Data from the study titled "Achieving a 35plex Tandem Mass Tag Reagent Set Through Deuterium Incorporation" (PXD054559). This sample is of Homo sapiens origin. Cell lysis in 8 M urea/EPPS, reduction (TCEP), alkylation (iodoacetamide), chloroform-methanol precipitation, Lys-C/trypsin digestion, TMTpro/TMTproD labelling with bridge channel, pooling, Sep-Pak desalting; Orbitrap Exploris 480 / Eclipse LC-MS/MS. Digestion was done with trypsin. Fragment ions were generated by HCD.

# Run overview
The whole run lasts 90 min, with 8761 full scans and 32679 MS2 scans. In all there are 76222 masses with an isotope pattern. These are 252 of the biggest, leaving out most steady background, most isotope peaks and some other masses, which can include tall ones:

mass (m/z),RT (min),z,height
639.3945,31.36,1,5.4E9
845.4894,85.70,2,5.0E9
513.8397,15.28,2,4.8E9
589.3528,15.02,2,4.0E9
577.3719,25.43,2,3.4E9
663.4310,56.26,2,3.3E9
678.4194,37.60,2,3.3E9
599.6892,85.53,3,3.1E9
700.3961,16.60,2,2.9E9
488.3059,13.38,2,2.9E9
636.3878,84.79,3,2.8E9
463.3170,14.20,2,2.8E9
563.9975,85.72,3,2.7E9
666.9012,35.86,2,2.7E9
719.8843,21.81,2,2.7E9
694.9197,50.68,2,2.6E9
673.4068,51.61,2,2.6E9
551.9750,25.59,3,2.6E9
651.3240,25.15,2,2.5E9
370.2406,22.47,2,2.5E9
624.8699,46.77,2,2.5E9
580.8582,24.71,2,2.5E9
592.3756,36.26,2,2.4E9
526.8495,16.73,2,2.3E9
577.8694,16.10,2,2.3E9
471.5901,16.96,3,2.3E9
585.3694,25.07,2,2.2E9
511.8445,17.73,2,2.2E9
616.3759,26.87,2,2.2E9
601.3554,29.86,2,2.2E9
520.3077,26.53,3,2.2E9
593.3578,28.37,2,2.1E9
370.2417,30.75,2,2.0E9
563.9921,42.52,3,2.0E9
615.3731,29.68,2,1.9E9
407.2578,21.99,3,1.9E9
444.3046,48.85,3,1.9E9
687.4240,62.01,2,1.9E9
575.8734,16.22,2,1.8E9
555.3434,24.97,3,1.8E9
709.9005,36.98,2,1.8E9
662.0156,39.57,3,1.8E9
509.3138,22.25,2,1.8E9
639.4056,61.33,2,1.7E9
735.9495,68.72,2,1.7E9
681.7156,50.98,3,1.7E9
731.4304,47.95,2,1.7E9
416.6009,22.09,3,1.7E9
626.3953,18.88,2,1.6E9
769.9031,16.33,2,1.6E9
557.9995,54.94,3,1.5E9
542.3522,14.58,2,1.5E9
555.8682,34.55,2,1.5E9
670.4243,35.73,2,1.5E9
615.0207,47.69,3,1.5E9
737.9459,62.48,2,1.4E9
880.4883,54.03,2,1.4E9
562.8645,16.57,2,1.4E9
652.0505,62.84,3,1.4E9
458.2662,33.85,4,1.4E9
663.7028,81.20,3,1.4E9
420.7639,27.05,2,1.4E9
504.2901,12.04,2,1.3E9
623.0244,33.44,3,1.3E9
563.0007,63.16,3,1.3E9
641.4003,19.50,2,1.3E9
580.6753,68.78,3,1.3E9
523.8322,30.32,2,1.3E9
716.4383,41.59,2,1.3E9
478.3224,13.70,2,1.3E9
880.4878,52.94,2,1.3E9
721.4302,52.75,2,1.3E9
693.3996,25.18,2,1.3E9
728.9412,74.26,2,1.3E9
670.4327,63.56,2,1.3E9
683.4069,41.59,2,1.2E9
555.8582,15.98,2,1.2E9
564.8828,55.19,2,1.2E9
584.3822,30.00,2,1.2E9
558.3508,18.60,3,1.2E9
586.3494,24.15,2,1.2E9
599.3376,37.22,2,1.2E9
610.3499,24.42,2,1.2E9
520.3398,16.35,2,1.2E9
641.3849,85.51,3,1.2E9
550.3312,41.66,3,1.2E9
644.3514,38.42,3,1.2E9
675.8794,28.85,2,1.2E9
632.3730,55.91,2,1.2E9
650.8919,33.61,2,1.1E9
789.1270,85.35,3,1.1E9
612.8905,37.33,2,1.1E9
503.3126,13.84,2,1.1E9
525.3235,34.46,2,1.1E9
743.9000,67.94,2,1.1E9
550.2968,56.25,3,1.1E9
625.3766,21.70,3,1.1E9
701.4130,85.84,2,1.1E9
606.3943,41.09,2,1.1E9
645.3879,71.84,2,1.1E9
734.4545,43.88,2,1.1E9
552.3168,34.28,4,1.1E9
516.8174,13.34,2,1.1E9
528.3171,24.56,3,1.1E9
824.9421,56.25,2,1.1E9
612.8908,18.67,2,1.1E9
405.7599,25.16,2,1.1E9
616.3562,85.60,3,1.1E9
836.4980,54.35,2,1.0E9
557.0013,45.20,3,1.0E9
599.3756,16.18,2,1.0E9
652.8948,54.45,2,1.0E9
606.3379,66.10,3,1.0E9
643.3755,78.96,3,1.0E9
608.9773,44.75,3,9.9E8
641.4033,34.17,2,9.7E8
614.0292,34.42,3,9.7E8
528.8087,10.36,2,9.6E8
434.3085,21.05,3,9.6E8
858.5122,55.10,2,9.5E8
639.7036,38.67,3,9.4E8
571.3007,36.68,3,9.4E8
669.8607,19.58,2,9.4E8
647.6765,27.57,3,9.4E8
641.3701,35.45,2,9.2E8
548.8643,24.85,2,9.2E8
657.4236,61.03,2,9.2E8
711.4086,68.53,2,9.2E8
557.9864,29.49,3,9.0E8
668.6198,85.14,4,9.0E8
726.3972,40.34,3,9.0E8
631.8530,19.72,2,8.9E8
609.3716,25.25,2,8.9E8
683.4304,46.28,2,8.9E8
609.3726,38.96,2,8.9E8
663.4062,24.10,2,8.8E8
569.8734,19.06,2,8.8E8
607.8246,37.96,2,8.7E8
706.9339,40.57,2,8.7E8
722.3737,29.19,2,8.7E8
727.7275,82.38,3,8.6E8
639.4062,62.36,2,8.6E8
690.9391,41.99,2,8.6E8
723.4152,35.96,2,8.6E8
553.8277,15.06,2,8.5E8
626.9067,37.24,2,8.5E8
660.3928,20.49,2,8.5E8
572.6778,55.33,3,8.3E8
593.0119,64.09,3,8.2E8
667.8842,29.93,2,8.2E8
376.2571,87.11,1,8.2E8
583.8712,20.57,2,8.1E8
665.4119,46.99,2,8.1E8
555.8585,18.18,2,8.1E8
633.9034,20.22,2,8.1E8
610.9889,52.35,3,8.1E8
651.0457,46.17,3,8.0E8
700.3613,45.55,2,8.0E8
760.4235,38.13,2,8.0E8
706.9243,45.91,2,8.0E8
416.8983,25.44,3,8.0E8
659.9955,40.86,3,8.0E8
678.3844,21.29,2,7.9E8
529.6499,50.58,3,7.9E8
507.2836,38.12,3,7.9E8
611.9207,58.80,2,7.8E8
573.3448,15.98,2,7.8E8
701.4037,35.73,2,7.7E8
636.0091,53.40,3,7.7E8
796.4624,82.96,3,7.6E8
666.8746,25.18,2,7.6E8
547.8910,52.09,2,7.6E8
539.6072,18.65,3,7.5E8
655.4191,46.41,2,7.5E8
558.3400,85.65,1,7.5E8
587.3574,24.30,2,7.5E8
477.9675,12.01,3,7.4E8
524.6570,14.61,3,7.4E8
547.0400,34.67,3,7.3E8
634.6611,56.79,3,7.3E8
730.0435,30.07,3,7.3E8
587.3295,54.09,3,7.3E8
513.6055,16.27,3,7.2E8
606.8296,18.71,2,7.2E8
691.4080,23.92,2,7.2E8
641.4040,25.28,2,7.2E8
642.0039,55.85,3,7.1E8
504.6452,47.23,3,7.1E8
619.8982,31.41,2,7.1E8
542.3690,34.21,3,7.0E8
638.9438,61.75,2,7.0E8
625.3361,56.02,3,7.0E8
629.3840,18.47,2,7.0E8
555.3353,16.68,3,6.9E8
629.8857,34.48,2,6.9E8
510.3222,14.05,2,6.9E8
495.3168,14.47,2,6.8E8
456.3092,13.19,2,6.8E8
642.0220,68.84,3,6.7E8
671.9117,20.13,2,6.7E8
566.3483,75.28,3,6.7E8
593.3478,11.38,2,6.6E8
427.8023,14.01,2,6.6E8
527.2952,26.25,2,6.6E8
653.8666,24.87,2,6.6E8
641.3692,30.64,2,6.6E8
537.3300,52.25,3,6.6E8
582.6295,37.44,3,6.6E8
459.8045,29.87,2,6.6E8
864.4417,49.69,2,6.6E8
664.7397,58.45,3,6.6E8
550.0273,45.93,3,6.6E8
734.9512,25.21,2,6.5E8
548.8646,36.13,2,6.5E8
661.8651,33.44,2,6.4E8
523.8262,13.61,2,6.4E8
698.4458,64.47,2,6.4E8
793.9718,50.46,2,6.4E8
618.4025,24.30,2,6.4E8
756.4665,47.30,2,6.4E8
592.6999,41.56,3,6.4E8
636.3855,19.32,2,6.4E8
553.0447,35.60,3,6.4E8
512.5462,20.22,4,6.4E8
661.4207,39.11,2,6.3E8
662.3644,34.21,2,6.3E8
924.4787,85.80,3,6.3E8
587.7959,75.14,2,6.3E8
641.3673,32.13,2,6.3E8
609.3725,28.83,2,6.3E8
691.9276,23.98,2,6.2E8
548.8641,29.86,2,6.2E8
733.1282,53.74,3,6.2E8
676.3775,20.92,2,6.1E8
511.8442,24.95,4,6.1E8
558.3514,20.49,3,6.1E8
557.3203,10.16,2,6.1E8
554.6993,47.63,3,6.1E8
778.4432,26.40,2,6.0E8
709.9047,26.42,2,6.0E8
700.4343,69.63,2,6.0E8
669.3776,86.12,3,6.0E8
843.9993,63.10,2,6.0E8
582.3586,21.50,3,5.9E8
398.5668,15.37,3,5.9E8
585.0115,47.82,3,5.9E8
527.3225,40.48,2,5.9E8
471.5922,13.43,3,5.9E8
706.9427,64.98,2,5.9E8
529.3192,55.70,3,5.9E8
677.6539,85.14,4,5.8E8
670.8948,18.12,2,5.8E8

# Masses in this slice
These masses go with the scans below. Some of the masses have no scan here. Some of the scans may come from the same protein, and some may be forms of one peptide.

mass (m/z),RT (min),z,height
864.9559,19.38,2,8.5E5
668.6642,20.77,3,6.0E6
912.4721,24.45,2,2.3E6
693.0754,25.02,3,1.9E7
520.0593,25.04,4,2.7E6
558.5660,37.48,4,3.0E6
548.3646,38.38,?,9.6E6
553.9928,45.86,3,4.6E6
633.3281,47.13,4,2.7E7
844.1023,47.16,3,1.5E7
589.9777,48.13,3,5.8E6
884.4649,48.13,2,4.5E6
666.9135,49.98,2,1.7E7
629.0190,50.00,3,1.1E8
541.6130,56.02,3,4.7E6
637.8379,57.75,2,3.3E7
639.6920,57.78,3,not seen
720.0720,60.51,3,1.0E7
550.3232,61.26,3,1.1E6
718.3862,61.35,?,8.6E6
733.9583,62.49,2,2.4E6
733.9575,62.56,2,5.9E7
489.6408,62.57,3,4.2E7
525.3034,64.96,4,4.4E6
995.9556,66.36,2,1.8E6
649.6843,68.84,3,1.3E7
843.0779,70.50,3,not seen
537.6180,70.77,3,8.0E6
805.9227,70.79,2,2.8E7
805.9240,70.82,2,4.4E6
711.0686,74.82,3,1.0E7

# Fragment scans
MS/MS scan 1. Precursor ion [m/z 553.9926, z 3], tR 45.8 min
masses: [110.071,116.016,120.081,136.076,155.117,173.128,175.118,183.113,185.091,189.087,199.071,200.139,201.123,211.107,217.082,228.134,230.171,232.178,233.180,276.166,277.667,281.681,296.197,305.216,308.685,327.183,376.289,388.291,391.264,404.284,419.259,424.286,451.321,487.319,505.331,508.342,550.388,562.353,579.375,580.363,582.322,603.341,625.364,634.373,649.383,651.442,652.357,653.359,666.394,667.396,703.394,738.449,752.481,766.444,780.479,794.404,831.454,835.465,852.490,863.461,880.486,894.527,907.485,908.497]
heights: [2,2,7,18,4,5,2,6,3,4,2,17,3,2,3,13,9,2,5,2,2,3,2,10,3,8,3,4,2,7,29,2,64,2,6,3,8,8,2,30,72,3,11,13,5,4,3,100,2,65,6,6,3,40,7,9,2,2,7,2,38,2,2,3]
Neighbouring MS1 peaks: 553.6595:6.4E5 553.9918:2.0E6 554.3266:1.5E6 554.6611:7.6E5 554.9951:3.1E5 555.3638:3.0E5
Best candidate: [TMTpro]-NYALNISEK[TMTpro]
Probability correct: 99%
Source protein: Transmembrane channel-like protein 7 (TMC7, Q7Z402)
Fragment matches: Imm-Y at 136.08 | int(IS-CO) at 173.13 | int(IS-H2O) at 183.11 | int(SE-CO) at 189.09 | int(SE-H2O) at 199.07 | int(LN-CO) at 200.14 | int(IS) at 201.12 | int(SE) at 217.08 | int(LN) at 228.13 | y(2)-H2O++ at 281.68 | whole tag at 305.22 | a(1) at 391.26 | b(1) at 419.26 | y(1) at 451.32 | y(2)-H2O at 562.35 | y(2) at 580.36 | b(2) at 582.32 | a(3) at 625.36 | y(3)-H2O at 649.38 | b(3) at 653.36 | y(3) at 667.40 | a(4) at 738.45 | b(4) at 766.44 | y(4) at 780.48 | a(5) at 852.49 | b(5)-NH3 at 863.46 | b(5) at 880.49 | y(5) at 894.53

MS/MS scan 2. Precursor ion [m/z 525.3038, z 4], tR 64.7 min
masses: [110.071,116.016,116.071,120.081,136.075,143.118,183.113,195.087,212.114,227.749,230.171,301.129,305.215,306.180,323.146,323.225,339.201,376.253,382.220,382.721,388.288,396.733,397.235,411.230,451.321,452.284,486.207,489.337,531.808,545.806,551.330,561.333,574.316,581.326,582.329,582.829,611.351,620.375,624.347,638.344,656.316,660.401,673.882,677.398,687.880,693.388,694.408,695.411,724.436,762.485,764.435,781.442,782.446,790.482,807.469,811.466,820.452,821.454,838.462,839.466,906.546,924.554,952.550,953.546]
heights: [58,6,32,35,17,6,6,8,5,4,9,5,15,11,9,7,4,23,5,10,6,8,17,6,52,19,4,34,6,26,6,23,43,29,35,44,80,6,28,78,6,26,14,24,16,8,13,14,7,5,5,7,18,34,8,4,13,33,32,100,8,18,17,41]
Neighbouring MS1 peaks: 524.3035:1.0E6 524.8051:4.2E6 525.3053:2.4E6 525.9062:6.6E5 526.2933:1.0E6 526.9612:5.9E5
Best candidate: [TMTpro]-ALMGLYHGQVLC[Carbamidomethyl]K[TMTpro]
Probability correct: 90%
Source protein: Trifunctional enzyme subunit alpha, mitochondrial (HADHA, P40939)
Fragment matches: Imm-H at 110.07 | Imm-Y at 136.08 | int(HG) at 195.09 | int(YH) at 301.13 | whole tag at 305.22 | y(2)++ at 306.18 | int(HGQ) at 323.15 | b(1) at 376.25 | y(1) at 451.32 | int(YHGQ) at 486.21 | b(2) at 489.34 | b(7)++ at 545.81 | b(8)++ at 574.32 | y(2) at 611.35 | b(3) at 620.38 | b(9)++ at 638.34 | b(4) at 677.40 | b(10)++ at 687.88 | y(3) at 724.44 | a(5) at 762.49 | b(5) at 790.48 | b(6) at 953.55

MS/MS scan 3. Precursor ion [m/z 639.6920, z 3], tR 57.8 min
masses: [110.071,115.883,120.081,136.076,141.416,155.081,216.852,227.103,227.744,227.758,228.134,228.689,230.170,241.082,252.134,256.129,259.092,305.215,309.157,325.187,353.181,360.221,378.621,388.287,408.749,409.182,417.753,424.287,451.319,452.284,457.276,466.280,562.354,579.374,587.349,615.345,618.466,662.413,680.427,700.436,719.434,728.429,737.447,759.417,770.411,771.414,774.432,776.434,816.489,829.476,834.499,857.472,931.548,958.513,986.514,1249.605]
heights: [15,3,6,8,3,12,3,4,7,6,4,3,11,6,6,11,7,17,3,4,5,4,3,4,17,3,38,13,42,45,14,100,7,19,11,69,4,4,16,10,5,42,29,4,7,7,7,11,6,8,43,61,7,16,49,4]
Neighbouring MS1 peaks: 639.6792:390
Best candidate: [TMTpro]-FYLEEPPGTQK[TMTpro]
Probability correct: 99%
Source protein: 5'-3' exoribonuclease 1 (XRN1, Q8IZH2)
Fragment matches: Imm-F at 120.08 | Imm-Y at 136.08 | int(PG) at 155.08 | int(EP) at 227.10 | int(EE-H2O) at 241.08 | int(PPG) at 252.13 | int(PGT) at 256.13 | int(EE) at 259.09 | whole tag at 305.22 | int(PPGT) at 353.18 | y(4)-H2O++ at 360.22 | y(5)-H2O++ at 408.75 | y(5)++ at 417.75 | a(1) at 424.29 | y(1) at 451.32 | b(1) at 452.28 | y(6)-H2O++ at 457.28 | y(6)++ at 466.28 | y(2)-NH3 at 562.35 | y(2) at 579.37 | a(2) at 587.35 | b(2) at 615.35 | y(3)-H2O at 662.41 | y(3) at 680.43 | a(3) at 700.44 | y(4)-H2O at 719.43 | b(3) at 728.43 | y(4) at 737.45 | y(5)-H2O at 816.49 | a(4) at 829.48 | y(5) at 834.50 | b(4) at 857.47 | y(6) at 931.55 | a(5) at 958.51 | b(5) at 986.51

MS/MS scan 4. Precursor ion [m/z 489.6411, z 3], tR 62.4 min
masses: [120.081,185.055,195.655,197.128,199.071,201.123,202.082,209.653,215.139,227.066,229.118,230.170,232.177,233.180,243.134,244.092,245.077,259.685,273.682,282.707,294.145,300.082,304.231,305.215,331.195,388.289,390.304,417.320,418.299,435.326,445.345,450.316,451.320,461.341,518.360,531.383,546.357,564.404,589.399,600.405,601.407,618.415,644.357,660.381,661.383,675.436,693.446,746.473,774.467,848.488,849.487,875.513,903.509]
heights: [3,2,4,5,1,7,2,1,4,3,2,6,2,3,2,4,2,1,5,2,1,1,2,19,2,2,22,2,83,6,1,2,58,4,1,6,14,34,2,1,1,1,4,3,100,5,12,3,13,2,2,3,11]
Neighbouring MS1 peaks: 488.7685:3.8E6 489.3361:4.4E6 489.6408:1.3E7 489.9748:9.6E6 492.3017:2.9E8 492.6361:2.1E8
Best candidate: [TMTpro]-LQDLELK[TMTpro]
Probability correct: 95%
Source protein: Vigilin (HDLBP, Q00341) (or a close relative)
Fragment matches: int(DL-CO) at 201.12 | int(LE-CO) at 215.14 | int(DL) at 229.12 | int(LE) at 243.13 | int(QD) at 244.09 | y(2)++ at 282.71 | whole tag at 305.22 | a(1) at 390.30 | b(1) at 418.30 | y(1) at 451.32 | a(2) at 518.36 | b(2) at 546.36 | y(2) at 564.40 | b(3)-NH3 at 644.36 | b(3) at 661.38 | y(3)-H2O at 675.44 | y(3) at 693.45 | a(4) at 746.47 | b(4) at 774.47 | a(5) at 875.51 | b(5) at 903.51

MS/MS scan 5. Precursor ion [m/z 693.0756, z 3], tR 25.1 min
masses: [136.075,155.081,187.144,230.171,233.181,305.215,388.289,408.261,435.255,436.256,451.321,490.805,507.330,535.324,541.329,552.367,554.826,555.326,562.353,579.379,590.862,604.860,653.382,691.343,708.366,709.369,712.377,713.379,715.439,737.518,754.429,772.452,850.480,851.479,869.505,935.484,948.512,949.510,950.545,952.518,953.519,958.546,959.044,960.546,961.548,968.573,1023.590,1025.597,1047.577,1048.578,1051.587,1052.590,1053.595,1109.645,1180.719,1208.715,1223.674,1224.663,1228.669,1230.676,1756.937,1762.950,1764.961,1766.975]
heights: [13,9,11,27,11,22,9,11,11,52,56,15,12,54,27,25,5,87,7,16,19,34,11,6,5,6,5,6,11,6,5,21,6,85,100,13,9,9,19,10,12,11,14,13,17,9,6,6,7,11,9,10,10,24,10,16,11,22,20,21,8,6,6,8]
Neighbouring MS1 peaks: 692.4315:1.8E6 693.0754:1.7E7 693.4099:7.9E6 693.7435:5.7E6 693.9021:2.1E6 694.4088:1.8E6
Best candidate: [TMTpro]-K[TMTpro]NEEVPGYTK[TMTpro]
Probability correct: 99%
Source protein: 5'-3' exoribonuclease 1 (XRN1, Q8IZH2)
Fragment matches: Imm-Y at 136.08 | int(PG) at 155.08 | whole tag at 305.22 | y(5)++ at 435.26 | y(1) at 451.32 | b(3)++ at 490.81 | y(2) at 552.37 | b(4)++ at 555.33 | b(5)++ at 604.86 | b(6)++ at 653.38 | b(1) at 737.52 | y(4) at 772.45 | y(5) at 869.51 | y(6) at 968.57 | b(4) at 1109.65 | a(5) at 1180.72 | b(5) at 1208.72
Likely co-fragmented peptide: [TMTpro]-MVPTSDK[TMTpro] (2+), giving b(2) at 535.32 | y(4) at 754.43 | y(5) at 851.48 | b(6) at 935.48 | y(6) at 950.55

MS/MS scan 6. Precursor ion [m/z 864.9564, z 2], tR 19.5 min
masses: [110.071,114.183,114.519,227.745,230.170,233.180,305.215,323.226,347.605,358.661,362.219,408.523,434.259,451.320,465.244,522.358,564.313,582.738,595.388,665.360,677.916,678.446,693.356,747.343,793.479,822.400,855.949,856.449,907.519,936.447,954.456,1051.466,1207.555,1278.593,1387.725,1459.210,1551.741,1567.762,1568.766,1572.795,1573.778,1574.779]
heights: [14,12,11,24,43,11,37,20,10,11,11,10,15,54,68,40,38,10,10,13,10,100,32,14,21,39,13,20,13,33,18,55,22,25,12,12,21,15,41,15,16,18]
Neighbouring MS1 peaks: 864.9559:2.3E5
Best candidate: [TMTpro]-C[Carbamidomethyl]VEENN[Deamidated]GVAK[TMTpro]
Probability correct: 99%
Source protein: Neutral amino acid transporter B(0) (SLC1A5, Q15758)
Fragment matches: whole tag at 305.22 | y(1) at 451.32 | b(1) at 465.24 | y(2) at 522.36 | b(2) at 564.31 | a(3) at 665.36 | y(4) at 678.45 | b(3) at 693.36 | y(5) at 793.48 | b(4) at 822.40 | parent-H2O++ at 855.95 | parent-NH3++ at 856.45 | y(6) at 907.52 | b(5) at 936.45 | b(6) at 1051.47 | b(8) at 1207.56 | b(9) at 1278.59

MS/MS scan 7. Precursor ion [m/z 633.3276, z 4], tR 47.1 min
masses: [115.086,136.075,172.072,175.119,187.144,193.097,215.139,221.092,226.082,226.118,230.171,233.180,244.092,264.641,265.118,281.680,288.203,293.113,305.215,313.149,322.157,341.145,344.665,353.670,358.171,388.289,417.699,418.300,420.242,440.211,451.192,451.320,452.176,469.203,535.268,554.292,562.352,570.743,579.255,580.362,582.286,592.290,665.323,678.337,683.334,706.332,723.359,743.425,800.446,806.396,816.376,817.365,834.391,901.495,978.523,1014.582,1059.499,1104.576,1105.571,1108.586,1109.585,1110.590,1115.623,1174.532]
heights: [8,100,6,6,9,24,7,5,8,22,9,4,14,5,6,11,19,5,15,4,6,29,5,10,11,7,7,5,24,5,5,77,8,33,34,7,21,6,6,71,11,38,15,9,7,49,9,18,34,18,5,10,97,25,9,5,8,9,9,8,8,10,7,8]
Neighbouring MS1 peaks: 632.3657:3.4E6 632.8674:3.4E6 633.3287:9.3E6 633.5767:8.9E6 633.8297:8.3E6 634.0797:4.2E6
Best candidate: [TMTpro]-DDGNQPQDQITITGYEK[TMTpro]
Probability correct: 99%
Source protein: Vigilin (HDLBP, Q00341)
Fragment matches: Imm-Y at 136.08 | int(GN) at 172.07 | int(IT-CO) at 187.14 | int(GY-CO) at 193.10 | int(IT) at 215.14 | int(GY) at 221.09 | int(QP) at 226.12 | int(QD) at 244.09 | int(YE-CO) at 265.12 | y(2)-H2O++ at 281.68 | int(YE) at 293.11 | whole tag at 305.22 | int(PQD) at 341.15 | b(1) at 420.24 | y(1) at 451.32 | int(QPQD) at 469.20 | b(2) at 535.27 | y(2)-H2O at 562.35 | y(2) at 580.36 | int(PQDQI) at 582.29 | b(3) at 592.29 | a(4) at 678.34 | int(PQDQIT) at 683.33 | b(4) at 706.33 | y(3) at 743.43 | y(4) at 800.45 | a(5) at 806.40 | b(5)-H2O at 816.38 | b(5)-NH3 at 817.37 | b(5) at 834.39 | y(5) at 901.50 | y(6) at 1014.58 | b(7) at 1059.50 | y(7) at 1115.62 | b(8) at 1174.53

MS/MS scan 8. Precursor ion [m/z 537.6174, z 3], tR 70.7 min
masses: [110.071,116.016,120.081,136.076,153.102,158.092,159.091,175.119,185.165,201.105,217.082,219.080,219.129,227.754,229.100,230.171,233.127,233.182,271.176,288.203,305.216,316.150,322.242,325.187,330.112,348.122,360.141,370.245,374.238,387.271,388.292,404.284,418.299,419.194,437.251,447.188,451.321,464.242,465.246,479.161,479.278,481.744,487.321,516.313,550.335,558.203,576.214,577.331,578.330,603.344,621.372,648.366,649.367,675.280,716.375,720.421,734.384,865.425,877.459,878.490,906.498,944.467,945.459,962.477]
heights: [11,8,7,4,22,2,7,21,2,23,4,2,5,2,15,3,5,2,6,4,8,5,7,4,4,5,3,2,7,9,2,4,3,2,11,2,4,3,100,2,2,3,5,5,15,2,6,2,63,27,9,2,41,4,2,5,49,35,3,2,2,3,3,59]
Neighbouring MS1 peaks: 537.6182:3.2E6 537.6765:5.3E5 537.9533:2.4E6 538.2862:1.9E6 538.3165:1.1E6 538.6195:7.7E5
Best candidate: [TMTpro]-C[Carbamidomethyl]LAPMMSEVIR
Probability correct: 99%
Source protein: Trifunctional enzyme subunit alpha, mitochondrial (HADHA, P40939)
Fragment matches: y(1)-NH3 at 158.09 | y(1) at 175.12 | int(PM-CO) at 201.11 | int(SE) at 217.08 | int(MS) at 219.08 | int(PM) at 229.10 | y(2)-NH3 at 271.18 | y(2) at 288.20 | whole tag at 305.22 | int(SEV) at 316.15 | int(MSE-H2O) at 330.11 | int(MSE) at 348.12 | int(PMM) at 360.14 | y(3)-NH3 at 370.25 | y(3) at 387.27 | a(1) at 437.25 | int(MSEV) at 447.19 | b(1) at 465.25 | int(MMSE) at 479.16 | y(8)++ at 481.74 | y(4) at 516.31 | a(2) at 550.34 | int(PMMSE) at 576.21 | b(2) at 578.33 | y(5) at 603.34 | a(3) at 621.37 | b(3) at 649.37 | int(PMMSEV) at 675.28 | y(6)-H2O at 716.38 | y(6) at 734.38 | y(7) at 865.43 | b(5) at 877.46 | y(8)-H2O at 944.47 | y(8)-NH3 at 945.46 | y(8) at 962.48

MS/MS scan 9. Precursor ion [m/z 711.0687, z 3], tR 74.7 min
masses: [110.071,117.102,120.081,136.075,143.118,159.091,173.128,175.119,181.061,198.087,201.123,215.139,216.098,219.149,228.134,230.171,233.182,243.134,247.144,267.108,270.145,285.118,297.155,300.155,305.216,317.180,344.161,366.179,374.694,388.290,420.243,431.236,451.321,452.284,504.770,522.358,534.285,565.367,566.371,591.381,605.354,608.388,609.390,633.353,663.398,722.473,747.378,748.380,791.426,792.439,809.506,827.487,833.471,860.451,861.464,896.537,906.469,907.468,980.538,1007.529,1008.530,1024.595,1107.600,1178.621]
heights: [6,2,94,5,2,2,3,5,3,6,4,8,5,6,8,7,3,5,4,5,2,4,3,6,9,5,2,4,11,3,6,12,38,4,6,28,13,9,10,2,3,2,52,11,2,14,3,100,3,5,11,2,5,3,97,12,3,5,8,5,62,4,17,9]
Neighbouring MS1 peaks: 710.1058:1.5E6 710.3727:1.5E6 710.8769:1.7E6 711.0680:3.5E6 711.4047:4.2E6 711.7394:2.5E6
Best candidate: [TMTpro]-DNVDLFVQSSLSAK[TMTpro]
Probability correct: 99%
Source protein: Protein MMS22-like (MMS22L, Q6ZRQ5)
Fragment matches: Imm-F at 120.08 | int(SL-CO) at 173.13 | int(QS-H2O) at 198.09 | int(SL) at 201.12 | int(QS) at 216.10 | int(FV-CO) at 219.15 | int(VQ) at 228.13 | int(FV) at 247.14 | whole tag at 305.22 | b(1) at 420.24 | y(1) at 451.32 | y(2) at 522.36 | b(2) at 534.29 | y(3)-H2O at 591.38 | a(3) at 605.35 | y(3) at 609.39 | b(3) at 633.35 | y(4) at 722.47 | b(4) at 748.38 | y(5) at 809.51 | a(5) at 833.47 | b(5) at 861.46 | y(6) at 896.54 | a(6) at 980.54 | b(6) at 1008.53 | y(7) at 1024.60 | b(7) at 1107.60

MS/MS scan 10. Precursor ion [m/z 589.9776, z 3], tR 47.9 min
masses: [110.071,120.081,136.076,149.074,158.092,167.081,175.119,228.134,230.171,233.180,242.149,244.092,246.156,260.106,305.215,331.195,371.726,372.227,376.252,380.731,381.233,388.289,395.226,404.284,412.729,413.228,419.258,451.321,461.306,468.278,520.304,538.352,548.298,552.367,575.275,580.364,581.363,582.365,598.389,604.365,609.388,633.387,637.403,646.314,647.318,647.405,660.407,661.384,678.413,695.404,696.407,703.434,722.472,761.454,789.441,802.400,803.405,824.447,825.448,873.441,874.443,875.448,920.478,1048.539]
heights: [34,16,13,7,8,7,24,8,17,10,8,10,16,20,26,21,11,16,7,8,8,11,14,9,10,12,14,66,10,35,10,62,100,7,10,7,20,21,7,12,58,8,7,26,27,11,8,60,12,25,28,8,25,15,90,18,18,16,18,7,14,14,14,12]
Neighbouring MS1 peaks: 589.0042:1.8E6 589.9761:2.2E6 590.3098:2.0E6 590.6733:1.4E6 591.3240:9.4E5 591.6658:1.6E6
Best candidate: [TMTpro]-YLNEAAGVAAEEAR
Probability correct: 99%
Source protein: 5'-3' exoribonuclease 1 (XRN1, Q8IZH2)
Fragment matches: Imm-Y at 136.08 | y(1)-NH3 at 158.09 | y(1) at 175.12 | y(2) at 246.16 | whole tag at 305.22 | b(1) at 468.28 | y(5) at 575.28 | b(2) at 581.36 | y(6) at 646.31 | b(3) at 695.40 | y(8) at 802.40 | y(8) isotope at 803.41 | b(4) at 824.45 | y(9) at 873.44

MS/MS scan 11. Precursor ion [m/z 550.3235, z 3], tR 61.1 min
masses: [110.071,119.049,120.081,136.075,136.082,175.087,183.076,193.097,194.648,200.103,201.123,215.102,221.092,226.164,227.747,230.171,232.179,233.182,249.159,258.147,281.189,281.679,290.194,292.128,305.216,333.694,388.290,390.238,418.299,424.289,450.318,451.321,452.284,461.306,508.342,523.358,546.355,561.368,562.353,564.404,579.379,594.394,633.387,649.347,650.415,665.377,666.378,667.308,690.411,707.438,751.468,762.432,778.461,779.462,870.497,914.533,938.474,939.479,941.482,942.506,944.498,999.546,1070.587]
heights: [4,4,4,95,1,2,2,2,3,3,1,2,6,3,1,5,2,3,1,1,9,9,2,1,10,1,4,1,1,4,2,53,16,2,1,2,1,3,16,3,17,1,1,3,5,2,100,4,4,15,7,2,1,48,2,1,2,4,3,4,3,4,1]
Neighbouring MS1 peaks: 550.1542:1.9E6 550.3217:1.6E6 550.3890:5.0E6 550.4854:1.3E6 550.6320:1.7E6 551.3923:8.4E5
Best candidate: [TMTpro]-FVDLYGAQK[TMTpro]
Probability correct: 99%
Source protein: Trifunctional enzyme subunit alpha, mitochondrial (HADHA, P40939)
Fragment matches: Imm-F at 120.08 | Imm-Y at 136.08 | int(YG-CO) at 193.10 | int(AQ) at 200.10 | int(VD) at 215.10 | int(YG) at 221.09 | y(1)++ at 226.16 | y(2)-NH3++ at 281.68 | y(2)++ at 290.19 | int(YGA) at 292.13 | whole tag at 305.22 | a(1) at 424.29 | y(1) at 451.32 | b(1) at 452.28 | a(2) at 523.36 | y(2)-H2O at 561.37 | y(2)-NH3 at 562.35 | y(2) at 579.38 | y(3)-NH3 at 633.39 | y(3) at 650.42 | b(3) at 666.38 | y(4)-NH3 at 690.41 | y(4) at 707.44 | a(4) at 751.47 | b(4) at 779.46 | y(5) at 870.50 | b(6) at 999.55 | b(7) at 1070.59

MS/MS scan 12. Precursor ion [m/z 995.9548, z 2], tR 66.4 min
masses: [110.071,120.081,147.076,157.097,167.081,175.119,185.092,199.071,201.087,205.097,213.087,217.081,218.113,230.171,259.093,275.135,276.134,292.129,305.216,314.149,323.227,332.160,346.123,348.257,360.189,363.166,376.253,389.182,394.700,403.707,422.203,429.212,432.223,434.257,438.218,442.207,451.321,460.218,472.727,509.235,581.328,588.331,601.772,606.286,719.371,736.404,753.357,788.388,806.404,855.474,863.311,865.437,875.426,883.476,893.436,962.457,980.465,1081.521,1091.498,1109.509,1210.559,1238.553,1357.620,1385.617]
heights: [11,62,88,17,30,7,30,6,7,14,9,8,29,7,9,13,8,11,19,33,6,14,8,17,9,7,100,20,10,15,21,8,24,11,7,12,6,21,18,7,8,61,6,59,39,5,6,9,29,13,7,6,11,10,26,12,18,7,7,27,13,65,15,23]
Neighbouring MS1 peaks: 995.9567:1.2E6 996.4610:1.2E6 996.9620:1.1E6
Best candidate: [TMTpro]-APDMSSSEEFPSFGAQ
Probability correct: 99%
Source protein: Vigilin (HDLBP, Q00341)
Fragment matches: Imm-F at 120.08 | y(1) at 147.08 | int(PS-CO) at 157.10 | int(PS-H2O) at 167.08 | int(PS) at 185.09 | int(SE-H2O) at 199.07 | y(2)-NH3 at 201.09 | int(FG) at 205.10 | int(PD) at 213.09 | int(SE) at 217.08 | y(2) at 218.11 | int(EE) at 259.09 | y(3) at 275.14 | int(FGA) at 276.13 | int(SFG) at 292.13 | whole tag at 305.22 | int(FPS-H2O) at 314.15 | int(FPS) at 332.16 | int(SEE) at 346.12 | a(1) at 348.26 | int(SFGA) at 363.17 | b(1) at 376.25 | int(PSFG) at 389.18 | y(4) at 422.20 | int(PSFGA) at 460.22 | y(5) at 509.24 | b(3) at 588.33 | y(6) at 606.29 | b(4) at 719.37 | y(7) at 753.36 | b(5)-H2O at 788.39 | b(5) at 806.40 | a(6) at 865.44 | b(6)-H2O at 875.43 | b(6) at 893.44 | b(7)-H2O at 962.46 | b(7) at 980.47 | a(8) at 1081.52 | b(8)-H2O at 1091.50 | b(8) at 1109.51 | a(9) at 1210.56 | b(9) at 1238.55 | a(10) at 1357.62 | b(10) at 1385.62

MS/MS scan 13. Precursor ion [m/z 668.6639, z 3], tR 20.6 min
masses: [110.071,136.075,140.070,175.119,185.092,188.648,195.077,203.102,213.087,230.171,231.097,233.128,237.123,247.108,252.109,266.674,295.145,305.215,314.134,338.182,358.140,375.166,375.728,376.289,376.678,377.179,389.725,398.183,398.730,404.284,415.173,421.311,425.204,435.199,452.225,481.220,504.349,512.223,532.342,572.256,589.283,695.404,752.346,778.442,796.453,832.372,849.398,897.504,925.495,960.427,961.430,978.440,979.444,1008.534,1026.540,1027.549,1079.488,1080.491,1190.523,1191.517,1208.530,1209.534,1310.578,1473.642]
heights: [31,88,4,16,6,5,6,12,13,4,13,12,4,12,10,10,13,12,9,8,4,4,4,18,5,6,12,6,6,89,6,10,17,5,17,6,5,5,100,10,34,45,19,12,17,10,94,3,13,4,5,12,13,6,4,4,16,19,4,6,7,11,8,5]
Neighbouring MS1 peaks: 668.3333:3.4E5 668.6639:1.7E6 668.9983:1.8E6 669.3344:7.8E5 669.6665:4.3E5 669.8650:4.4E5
Best candidate: [TMTpro]-VQYTETEPYHNYR
Probability correct: 99%
Source protein: Zinc finger CCCH domain-containing protein 18 (ZC3H18, Q86VM9)
Fragment matches: Imm-H at 110.07 | Imm-Y at 136.08 | y(1) at 175.12 | int(TE-CO) at 203.10 | int(TE-H2O) at 213.09 | int(TE) at 231.10 | int(HN) at 252.11 | y(4)++ at 295.15 | whole tag at 305.22 | y(2) at 338.18 | a(1) at 376.29 | y(5)++ at 376.68 | int(PYH) at 398.18 | b(1) at 404.28 | int(YHN) at 415.17 | y(6)++ at 425.20 | y(3)-NH3 at 435.20 | y(3) at 452.23 | a(2) at 504.35 | int(PYHN) at 512.22 | b(2) at 532.34 | y(4)-NH3 at 572.26 | y(4) at 589.28 | b(3) at 695.40 | y(5) at 752.35 | b(4)-H2O at 778.44 | b(4) at 796.45 | y(6)-NH3 at 832.37 | y(6) at 849.40 | a(5) at 897.50 | b(5) at 925.50 | y(7)-H2O at 960.43 | y(7)-H2O isotope at 961.43 | y(7) at 978.44 | y(7) isotope at 979.44 | b(6)-H2O at 1008.53 | b(6) at 1026.54 | b(6) isotope at 1027.55 | y(8) at 1079.49 | y(8) isotope at 1080.49 | y(9)-H2O at 1190.52 | y(9)-H2O isotope at 1191.52 | y(9) at 1208.53 | y(9) isotope at 1209.53

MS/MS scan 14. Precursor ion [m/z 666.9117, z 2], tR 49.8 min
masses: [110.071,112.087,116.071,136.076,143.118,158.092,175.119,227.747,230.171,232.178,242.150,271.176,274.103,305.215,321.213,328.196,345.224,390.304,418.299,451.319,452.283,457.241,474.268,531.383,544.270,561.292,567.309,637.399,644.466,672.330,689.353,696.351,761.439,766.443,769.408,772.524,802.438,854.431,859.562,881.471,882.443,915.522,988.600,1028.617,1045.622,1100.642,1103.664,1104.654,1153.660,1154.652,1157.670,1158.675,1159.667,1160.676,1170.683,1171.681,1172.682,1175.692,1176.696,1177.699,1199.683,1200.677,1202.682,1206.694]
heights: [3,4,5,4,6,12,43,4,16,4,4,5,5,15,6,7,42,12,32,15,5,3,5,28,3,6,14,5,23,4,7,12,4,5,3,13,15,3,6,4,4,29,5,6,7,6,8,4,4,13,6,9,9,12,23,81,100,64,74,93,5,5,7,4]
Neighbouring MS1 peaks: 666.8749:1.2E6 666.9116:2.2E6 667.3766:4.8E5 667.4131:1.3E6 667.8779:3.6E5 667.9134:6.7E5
Best candidate: [TMTpro]-IILQSEGLR
Probability correct: 99%
Source protein: Cell cycle checkpoint protein RAD1 (RAD1, O60671)
Fragment matches: Imm-R-NH3 at 112.09 | y(1)-NH3 at 158.09 | y(1) at 175.12 | y(2)-NH3 at 271.18 | int(SEG) at 274.10 | whole tag at 305.22 | y(3)-NH3 at 328.20 | y(3) at 345.22 | a(1) at 390.30 | b(1) at 418.30 | y(4)-NH3 at 457.24 | y(4) at 474.27 | b(2) at 531.38 | y(5)-NH3 at 544.27 | y(5) at 561.29 | b(3) at 644.47 | y(6)-NH3 at 672.33 | y(6) at 689.35 | b(4) at 772.52 | y(7) at 802.44 | b(5) at 859.56 | y(8) at 915.52 | b(6) at 988.60 | b(7) at 1045.62

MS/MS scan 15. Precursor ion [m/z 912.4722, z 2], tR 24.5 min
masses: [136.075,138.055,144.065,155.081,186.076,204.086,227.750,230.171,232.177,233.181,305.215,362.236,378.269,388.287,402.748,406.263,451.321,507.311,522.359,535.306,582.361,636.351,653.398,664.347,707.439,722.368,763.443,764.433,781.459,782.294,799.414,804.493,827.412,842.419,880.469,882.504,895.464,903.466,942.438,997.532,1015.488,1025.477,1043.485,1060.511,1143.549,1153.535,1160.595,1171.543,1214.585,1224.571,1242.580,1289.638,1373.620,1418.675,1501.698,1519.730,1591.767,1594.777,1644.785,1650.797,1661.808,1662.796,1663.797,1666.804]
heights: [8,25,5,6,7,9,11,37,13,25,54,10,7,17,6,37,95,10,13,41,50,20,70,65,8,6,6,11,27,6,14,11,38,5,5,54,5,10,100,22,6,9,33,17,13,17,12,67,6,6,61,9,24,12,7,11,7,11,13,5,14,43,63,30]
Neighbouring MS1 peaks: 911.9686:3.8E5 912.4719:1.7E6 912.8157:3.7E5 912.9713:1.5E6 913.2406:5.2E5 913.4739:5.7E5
Best candidate: [TMTpro]-TEEYDTQAMK[TMTpro]
Probability correct: 99%
Source protein: Lipid scramblase CLPTM1L (CLPTM1L, Q96KA5)
Fragment matches: Imm-Y at 136.08 | whole tag at 305.22 | a(1) at 378.27 | b(1) at 406.26 | y(1) at 451.32 | a(2) at 507.31 | b(2) at 535.31 | y(2) at 582.36 | a(3) at 636.35 | y(3) at 653.40 | b(3) at 664.35 | y(4)-H2O at 763.44 | y(4)-NH3 at 764.43 | y(4) at 781.46 | a(4) at 799.41 | b(4) at 827.41 | y(5) at 882.50 | parent-H2O++ at 903.47 | b(5) at 942.44 | y(6) at 997.53 | a(6) at 1015.49 | b(6)-H2O at 1025.48 | b(6) at 1043.49 | a(7) at 1143.55 | b(7)-H2O at 1153.54 | y(7) at 1160.60 | b(7) at 1171.54 | a(8) at 1214.59 | b(8)-H2O at 1224.57 | b(8) at 1242.58 | y(8) at 1289.64 | b(9) at 1373.62 | y(9) at 1418.68

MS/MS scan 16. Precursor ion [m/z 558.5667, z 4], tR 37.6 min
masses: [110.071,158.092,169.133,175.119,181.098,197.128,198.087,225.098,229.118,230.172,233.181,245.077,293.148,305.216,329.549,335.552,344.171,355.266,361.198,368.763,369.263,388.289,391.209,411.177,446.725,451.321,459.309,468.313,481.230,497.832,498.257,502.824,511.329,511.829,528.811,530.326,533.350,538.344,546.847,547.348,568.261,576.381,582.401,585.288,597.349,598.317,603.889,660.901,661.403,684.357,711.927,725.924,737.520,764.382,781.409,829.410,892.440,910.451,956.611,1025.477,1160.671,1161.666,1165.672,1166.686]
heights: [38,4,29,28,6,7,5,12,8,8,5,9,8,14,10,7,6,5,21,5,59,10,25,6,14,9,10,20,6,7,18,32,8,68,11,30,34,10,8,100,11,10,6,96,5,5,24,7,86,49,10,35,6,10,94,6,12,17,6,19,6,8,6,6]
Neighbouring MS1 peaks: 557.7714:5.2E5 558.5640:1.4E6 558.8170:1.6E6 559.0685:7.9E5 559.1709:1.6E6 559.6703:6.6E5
Best candidate: [TMTpro]-K[TMTpro]PTSALDEPVSHWR
Probability correct: 99%
Source protein: Lipid scramblase CLPTM1L (CLPTM1L, Q96KA5)
Fragment matches: Imm-H at 110.07 | y(1)-NH3 at 158.09 | int(PV-CO) at 169.13 | y(1) at 175.12 | int(PV) at 197.13 | int(SH) at 225.10 | int(LD) at 229.12 | int(DE) at 245.08 | y(4)++ at 293.15 | whole tag at 305.22 | y(2)-NH3 at 344.17 | y(2) at 361.20 | b(1)++ at 369.26 | y(6)++ at 391.21 | int(SHW) at 411.18 | y(7)-H2O++ at 446.73 | b(3)-H2O++ at 459.31 | b(3)++ at 468.31 | y(3)-NH3 at 481.23 | y(3) at 498.26 | b(4)-H2O++ at 502.82 | b(4)++ at 511.83 | b(5)-H2O++ at 538.34 | b(5)++ at 547.35 | y(4)-NH3 at 568.26 | y(4) at 585.29 | b(6)++ at 603.89 | b(7)++ at 661.40 | y(5) at 684.36 | b(8)++ at 725.92 | b(1) at 737.52 | y(6)-NH3 at 764.38 | y(6) at 781.41 | y(7)-H2O at 892.44 | y(7) at 910.45 | y(8) at 1025.48

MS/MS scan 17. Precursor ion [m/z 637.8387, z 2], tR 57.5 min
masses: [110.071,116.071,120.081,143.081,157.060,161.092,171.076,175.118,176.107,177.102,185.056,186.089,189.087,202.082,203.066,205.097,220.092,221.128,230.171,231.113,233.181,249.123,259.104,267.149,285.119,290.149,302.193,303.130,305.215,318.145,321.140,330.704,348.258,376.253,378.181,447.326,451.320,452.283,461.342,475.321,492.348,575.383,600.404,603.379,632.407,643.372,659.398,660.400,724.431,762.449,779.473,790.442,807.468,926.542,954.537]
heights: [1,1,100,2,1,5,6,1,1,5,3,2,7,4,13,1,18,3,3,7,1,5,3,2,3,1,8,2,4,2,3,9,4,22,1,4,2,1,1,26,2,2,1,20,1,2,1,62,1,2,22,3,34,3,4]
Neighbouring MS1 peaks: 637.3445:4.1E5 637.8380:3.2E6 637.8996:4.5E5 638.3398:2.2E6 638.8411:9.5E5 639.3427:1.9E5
Best candidate: [TMTpro]-AVQGFFTSN
Probability correct: 99%
Source protein: 26S proteasome non-ATPase regulatory subunit 3 (PSMD3, O43242)
Fragment matches: Imm-F at 120.08 | int(TS-CO) at 161.09 | int(TS-H2O) at 171.08 | int(GF-CO) at 177.10 | int(QG) at 186.09 | int(TS) at 189.09 | y(2)-H2O at 202.08 | y(2)-NH3 at 203.07 | int(GF) at 205.10 | y(2) at 220.09 | int(FT-CO) at 221.13 | int(FT-H2O) at 231.11 | int(FT) at 249.12 | y(3)-H2O at 303.13 | whole tag at 305.22 | y(3) at 321.14 | a(1) at 348.26 | b(1) at 376.25 | a(2) at 447.33 | b(2) at 475.32 | a(3) at 575.38 | b(3) at 603.38 | a(4) at 632.41 | b(4)-NH3 at 643.37 | b(4) at 660.40 | a(5) at 779.47 | b(5)-NH3 at 790.44 | b(5) at 807.47 | a(6) at 926.54 | b(6) at 954.54

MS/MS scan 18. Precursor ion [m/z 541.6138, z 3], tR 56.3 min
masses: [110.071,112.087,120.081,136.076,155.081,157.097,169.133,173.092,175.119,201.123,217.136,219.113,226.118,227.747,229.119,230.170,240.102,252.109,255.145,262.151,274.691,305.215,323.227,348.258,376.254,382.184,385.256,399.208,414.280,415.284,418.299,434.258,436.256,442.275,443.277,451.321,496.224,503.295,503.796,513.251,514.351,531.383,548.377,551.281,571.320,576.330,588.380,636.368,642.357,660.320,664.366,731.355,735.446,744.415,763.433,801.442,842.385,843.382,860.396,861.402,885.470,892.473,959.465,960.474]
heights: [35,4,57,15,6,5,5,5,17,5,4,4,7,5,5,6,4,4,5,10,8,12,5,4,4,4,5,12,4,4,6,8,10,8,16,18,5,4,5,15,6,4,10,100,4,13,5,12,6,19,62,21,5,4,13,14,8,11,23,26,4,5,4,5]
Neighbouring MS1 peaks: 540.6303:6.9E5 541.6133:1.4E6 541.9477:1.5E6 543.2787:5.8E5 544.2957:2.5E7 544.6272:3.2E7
Best candidate: [TMTpro]-MDLVEAFNHSR
Probability correct: 99%
Source protein: Transcription termination factor 2 (TTF2, Q9UNY4)
Fragment matches: Imm-H at 110.07 | Imm-R-NH3 at 112.09 | Imm-F at 120.08 | y(1) at 175.12 | int(DL-CO) at 201.12 | int(AF) at 219.11 | int(DL) at 229.12 | int(NH) at 252.11 | y(2) at 262.15 | whole tag at 305.22 | y(3)-NH3 at 382.18 | y(3) at 399.21 | b(1) at 436.26 | y(4)-NH3 at 496.22 | y(4) at 513.25 | b(2) at 551.28 | a(3) at 636.37 | y(5) at 660.32 | b(3) at 664.37 | y(6) at 731.36 | b(4) at 763.43 | y(7)-H2O at 842.39 | y(7)-NH3 at 843.38 | y(7) at 860.40 | b(5) at 892.47 | y(8) at 959.47 | y(8) isotope at 960.47

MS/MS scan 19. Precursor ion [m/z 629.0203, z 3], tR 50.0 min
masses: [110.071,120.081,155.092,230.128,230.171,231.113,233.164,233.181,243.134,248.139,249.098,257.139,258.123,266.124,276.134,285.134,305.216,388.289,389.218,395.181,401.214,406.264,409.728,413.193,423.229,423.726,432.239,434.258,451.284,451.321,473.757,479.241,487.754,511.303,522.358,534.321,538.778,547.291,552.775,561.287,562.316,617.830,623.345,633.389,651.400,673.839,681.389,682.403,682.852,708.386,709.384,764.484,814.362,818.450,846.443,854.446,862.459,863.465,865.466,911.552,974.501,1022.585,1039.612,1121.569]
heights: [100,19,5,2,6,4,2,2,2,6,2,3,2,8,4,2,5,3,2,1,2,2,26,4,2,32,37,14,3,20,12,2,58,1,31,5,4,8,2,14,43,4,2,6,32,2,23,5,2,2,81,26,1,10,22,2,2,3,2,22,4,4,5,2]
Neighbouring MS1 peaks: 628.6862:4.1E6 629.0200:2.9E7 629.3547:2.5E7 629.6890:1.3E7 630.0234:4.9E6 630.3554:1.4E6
Best candidate: [TMTpro]-EQFHQFLEAK[TMTpro]
Probability correct: 99%
Source protein: tRNA-dihydrouridine(47) synthase [NAD(P)(+)]-like (DUS3L, Q96G46)
Fragment matches: Imm-H at 110.07 | Imm-F at 120.08 | int(LE) at 243.13 | int(QF-CO) at 248.14 | int(FH-CO) at 257.14 | int(HQ) at 266.12 | int(QF) at 276.13 | int(FH) at 285.13 | whole tag at 305.22 | int(QFL) at 389.22 | a(1) at 406.26 | int(QFH) at 413.19 | b(4)++ at 423.73 | b(1) at 434.26 | y(1) at 451.32 | b(5)-NH3++ at 479.24 | b(5)++ at 487.75 | y(6)-H2O++ at 511.30 | y(2) at 522.36 | a(2) at 534.32 | b(6)-NH3++ at 552.78 | b(6)++ at 561.29 | b(2) at 562.32 | b(7)++ at 617.83 | parent-NH3+++ at 623.35 | y(3)-H2O at 633.39 | y(3) at 651.40 | b(8)-NH3++ at 673.84 | a(3) at 681.39 | b(3) at 709.38 | y(4) at 764.48 | a(4) at 818.45 | b(4) at 846.44 | y(5) at 911.55 | b(5) at 974.50 | y(6)-NH3 at 1022.59 | y(6) at 1039.61 | b(6) at 1121.57

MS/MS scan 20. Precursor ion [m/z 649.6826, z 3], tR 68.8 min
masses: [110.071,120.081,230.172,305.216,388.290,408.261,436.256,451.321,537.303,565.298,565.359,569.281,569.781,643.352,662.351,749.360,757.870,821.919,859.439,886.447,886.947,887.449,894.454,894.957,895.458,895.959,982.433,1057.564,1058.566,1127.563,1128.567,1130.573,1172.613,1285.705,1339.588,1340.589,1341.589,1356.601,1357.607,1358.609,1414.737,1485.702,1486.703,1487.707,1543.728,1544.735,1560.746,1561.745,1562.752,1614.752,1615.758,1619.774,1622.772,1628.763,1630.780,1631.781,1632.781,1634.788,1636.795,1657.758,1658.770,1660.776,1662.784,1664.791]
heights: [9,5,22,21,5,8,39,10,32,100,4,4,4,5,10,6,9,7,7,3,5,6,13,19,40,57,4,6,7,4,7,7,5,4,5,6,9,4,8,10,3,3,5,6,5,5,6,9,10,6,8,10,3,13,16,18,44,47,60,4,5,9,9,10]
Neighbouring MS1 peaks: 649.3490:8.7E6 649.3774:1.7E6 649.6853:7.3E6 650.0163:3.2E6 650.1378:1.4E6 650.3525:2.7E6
Best candidate: [TMTpro]-MPQTM[Oxidation]TVC[Carbamidomethyl]QVK[TMTpro]
Probability correct: 85%
Source protein: 5'-3' exoribonuclease 1 (XRN1, Q8IZH2)
Fragment matches: whole tag at 305.22 | a(1) at 408.26 | b(1) at 436.26 | y(1) at 451.32 | b(3)-H2O at 643.35 | y(9) at 1414.74

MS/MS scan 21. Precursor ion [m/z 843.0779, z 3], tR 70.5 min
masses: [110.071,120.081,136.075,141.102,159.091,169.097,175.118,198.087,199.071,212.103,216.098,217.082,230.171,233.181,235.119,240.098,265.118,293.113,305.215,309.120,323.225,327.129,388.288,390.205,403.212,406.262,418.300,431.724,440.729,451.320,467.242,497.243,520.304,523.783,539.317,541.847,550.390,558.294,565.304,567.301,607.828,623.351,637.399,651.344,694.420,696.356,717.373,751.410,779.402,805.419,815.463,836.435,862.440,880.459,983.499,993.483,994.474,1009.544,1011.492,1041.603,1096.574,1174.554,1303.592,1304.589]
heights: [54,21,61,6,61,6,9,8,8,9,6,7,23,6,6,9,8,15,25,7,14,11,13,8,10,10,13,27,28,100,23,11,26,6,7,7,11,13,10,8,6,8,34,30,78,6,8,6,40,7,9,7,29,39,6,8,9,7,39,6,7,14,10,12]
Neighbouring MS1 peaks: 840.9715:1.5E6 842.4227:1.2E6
Best candidate: [TMTpro]-TNMQTMYEQSEWGWK[TMTpro]
Probability correct: 99%
Source protein: N-alpha-acetyltransferase 40 (NAA40, Q86UY6)
Fragment matches: Imm-Y at 136.08 | Imm-W at 159.09 | int(QS-H2O) at 198.09 | int(SE-H2O) at 199.07 | int(QS) at 216.10 | int(SE) at 217.08 | int(YE-CO) at 265.12 | int(YE) at 293.11 | whole tag at 305.22 | b(1) at 406.26 | y(1) at 451.32 | b(2) at 520.30 | a(3) at 623.35 | y(2) at 637.40 | b(3) at 651.34 | y(3) at 694.42 | a(4) at 751.41 | b(4) at 779.40 | b(5)-H2O at 862.44 | b(5) at 880.46 | a(6) at 983.50 | b(6)-H2O at 993.48 | b(6)-NH3 at 994.47 | y(5) at 1009.54 | b(6) at 1011.49 | y(6) at 1096.57 | b(7) at 1174.55 | b(8) at 1303.59 | b(8) isotope at 1304.59

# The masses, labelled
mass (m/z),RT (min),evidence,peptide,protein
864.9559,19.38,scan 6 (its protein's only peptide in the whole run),[TMTpro]-C[Carbamidomethyl]VEENN[Deamidated]GVAK[TMTpro],SLC1A5 (rests on one peptide)
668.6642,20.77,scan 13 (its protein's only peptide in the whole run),[TMTpro]-VQYTETEPYHNYR,ZC3H18 (rests on one peptide)
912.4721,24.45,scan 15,[TMTpro]-TEEYDTQAMK[TMTpro],CLPTM1L
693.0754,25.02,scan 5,[TMTpro]-K[TMTpro]NEEVPGYTK[TMTpro],XRN1
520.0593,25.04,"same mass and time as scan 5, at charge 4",[TMTpro]-K[TMTpro]NEEVPGYTK[TMTpro],XRN1
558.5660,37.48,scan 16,[TMTpro]-K[TMTpro]PTSALDEPVSHWR,CLPTM1L
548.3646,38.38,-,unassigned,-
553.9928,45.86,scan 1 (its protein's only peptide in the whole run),[TMTpro]-NYALNISEK[TMTpro],TMC7 (rests on one peptide)
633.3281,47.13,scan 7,[TMTpro]-DDGNQPQDQITITGYEK[TMTpro],HDLBP
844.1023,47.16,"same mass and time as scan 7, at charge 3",[TMTpro]-DDGNQPQDQITITGYEK[TMTpro],HDLBP
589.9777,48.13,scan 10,[TMTpro]-YLNEAAGVAAEEAR,XRN1
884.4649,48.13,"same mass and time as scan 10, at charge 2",[TMTpro]-YLNEAAGVAAEEAR,XRN1
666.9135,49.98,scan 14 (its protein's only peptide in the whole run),[TMTpro]-IILQSEGLR,RAD1 (rests on one peptide)
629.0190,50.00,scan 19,[TMTpro]-EQFHQFLEAK[TMTpro],DUS3L
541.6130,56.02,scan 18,[TMTpro]-MDLVEAFNHSR,TTF2
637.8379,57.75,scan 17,[TMTpro]-AVQGFFTSN,PSMD3
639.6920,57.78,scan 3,[TMTpro]-FYLEEPPGTQK[TMTpro],XRN1
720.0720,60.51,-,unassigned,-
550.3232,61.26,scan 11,[TMTpro]-FVDLYGAQK[TMTpro],HADHA
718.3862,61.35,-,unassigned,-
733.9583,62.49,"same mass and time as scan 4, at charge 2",[TMTpro]-LQDLELK[TMTpro],HDLBP (or a close relative)
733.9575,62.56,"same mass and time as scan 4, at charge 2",[TMTpro]-LQDLELK[TMTpro],HDLBP (or a close relative)
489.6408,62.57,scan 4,[TMTpro]-LQDLELK[TMTpro],HDLBP (or a close relative)
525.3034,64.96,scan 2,[TMTpro]-ALMGLYHGQVLC[Carbamidomethyl]K[TMTpro],HADHA
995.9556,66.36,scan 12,[TMTpro]-APDMSSSEEFPSFGAQ,HDLBP
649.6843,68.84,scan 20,[TMTpro]-MPQTM[Oxidation]TVC[Carbamidomethyl]QVK[TMTpro],XRN1
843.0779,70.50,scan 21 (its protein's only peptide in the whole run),[TMTpro]-TNMQTMYEQSEWGWK[TMTpro],NAA40 (rests on one peptide)
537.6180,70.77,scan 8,[TMTpro]-C[Carbamidomethyl]LAPMMSEVIR,HADHA
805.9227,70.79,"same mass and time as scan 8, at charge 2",[TMTpro]-C[Carbamidomethyl]LAPMMSEVIR,HADHA
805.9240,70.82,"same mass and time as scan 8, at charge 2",[TMTpro]-C[Carbamidomethyl]LAPMMSEVIR,HADHA
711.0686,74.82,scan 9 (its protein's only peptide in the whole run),[TMTpro]-DNVDLFVQSSLSAK[TMTpro],MMS22L (rests on one peptide)

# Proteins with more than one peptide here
- Scans 2, 8 and 11: 3 peptides of Trifunctional enzyme subunit alpha, mitochondrial (HADHA, P40939). These scans cover residues 338-350, 550-560 and 720-728 of its 763 residues.
- Scans 3, 5, 10 and 20: 4 peptides of 5'-3' exoribonuclease 1 (XRN1, Q8IZH2). These scans cover residues 369-382, 737-747, 962-971 and 1465-1475 of its 1706 residues.
- Scans 4, 7 and 12: 3 peptides of Vigilin (HDLBP, Q00341). These scans cover residues 173-179, 1092-1108 and 1241-1256 of its 1268 residues. 1 of the peptides could also come from a close relative.
- Scans 15 and 16: 2 peptides of Lipid scramblase CLPTM1L (CLPTM1L, Q96KA5). These scans cover residues 158-171 and 393-402 of its 538 residues.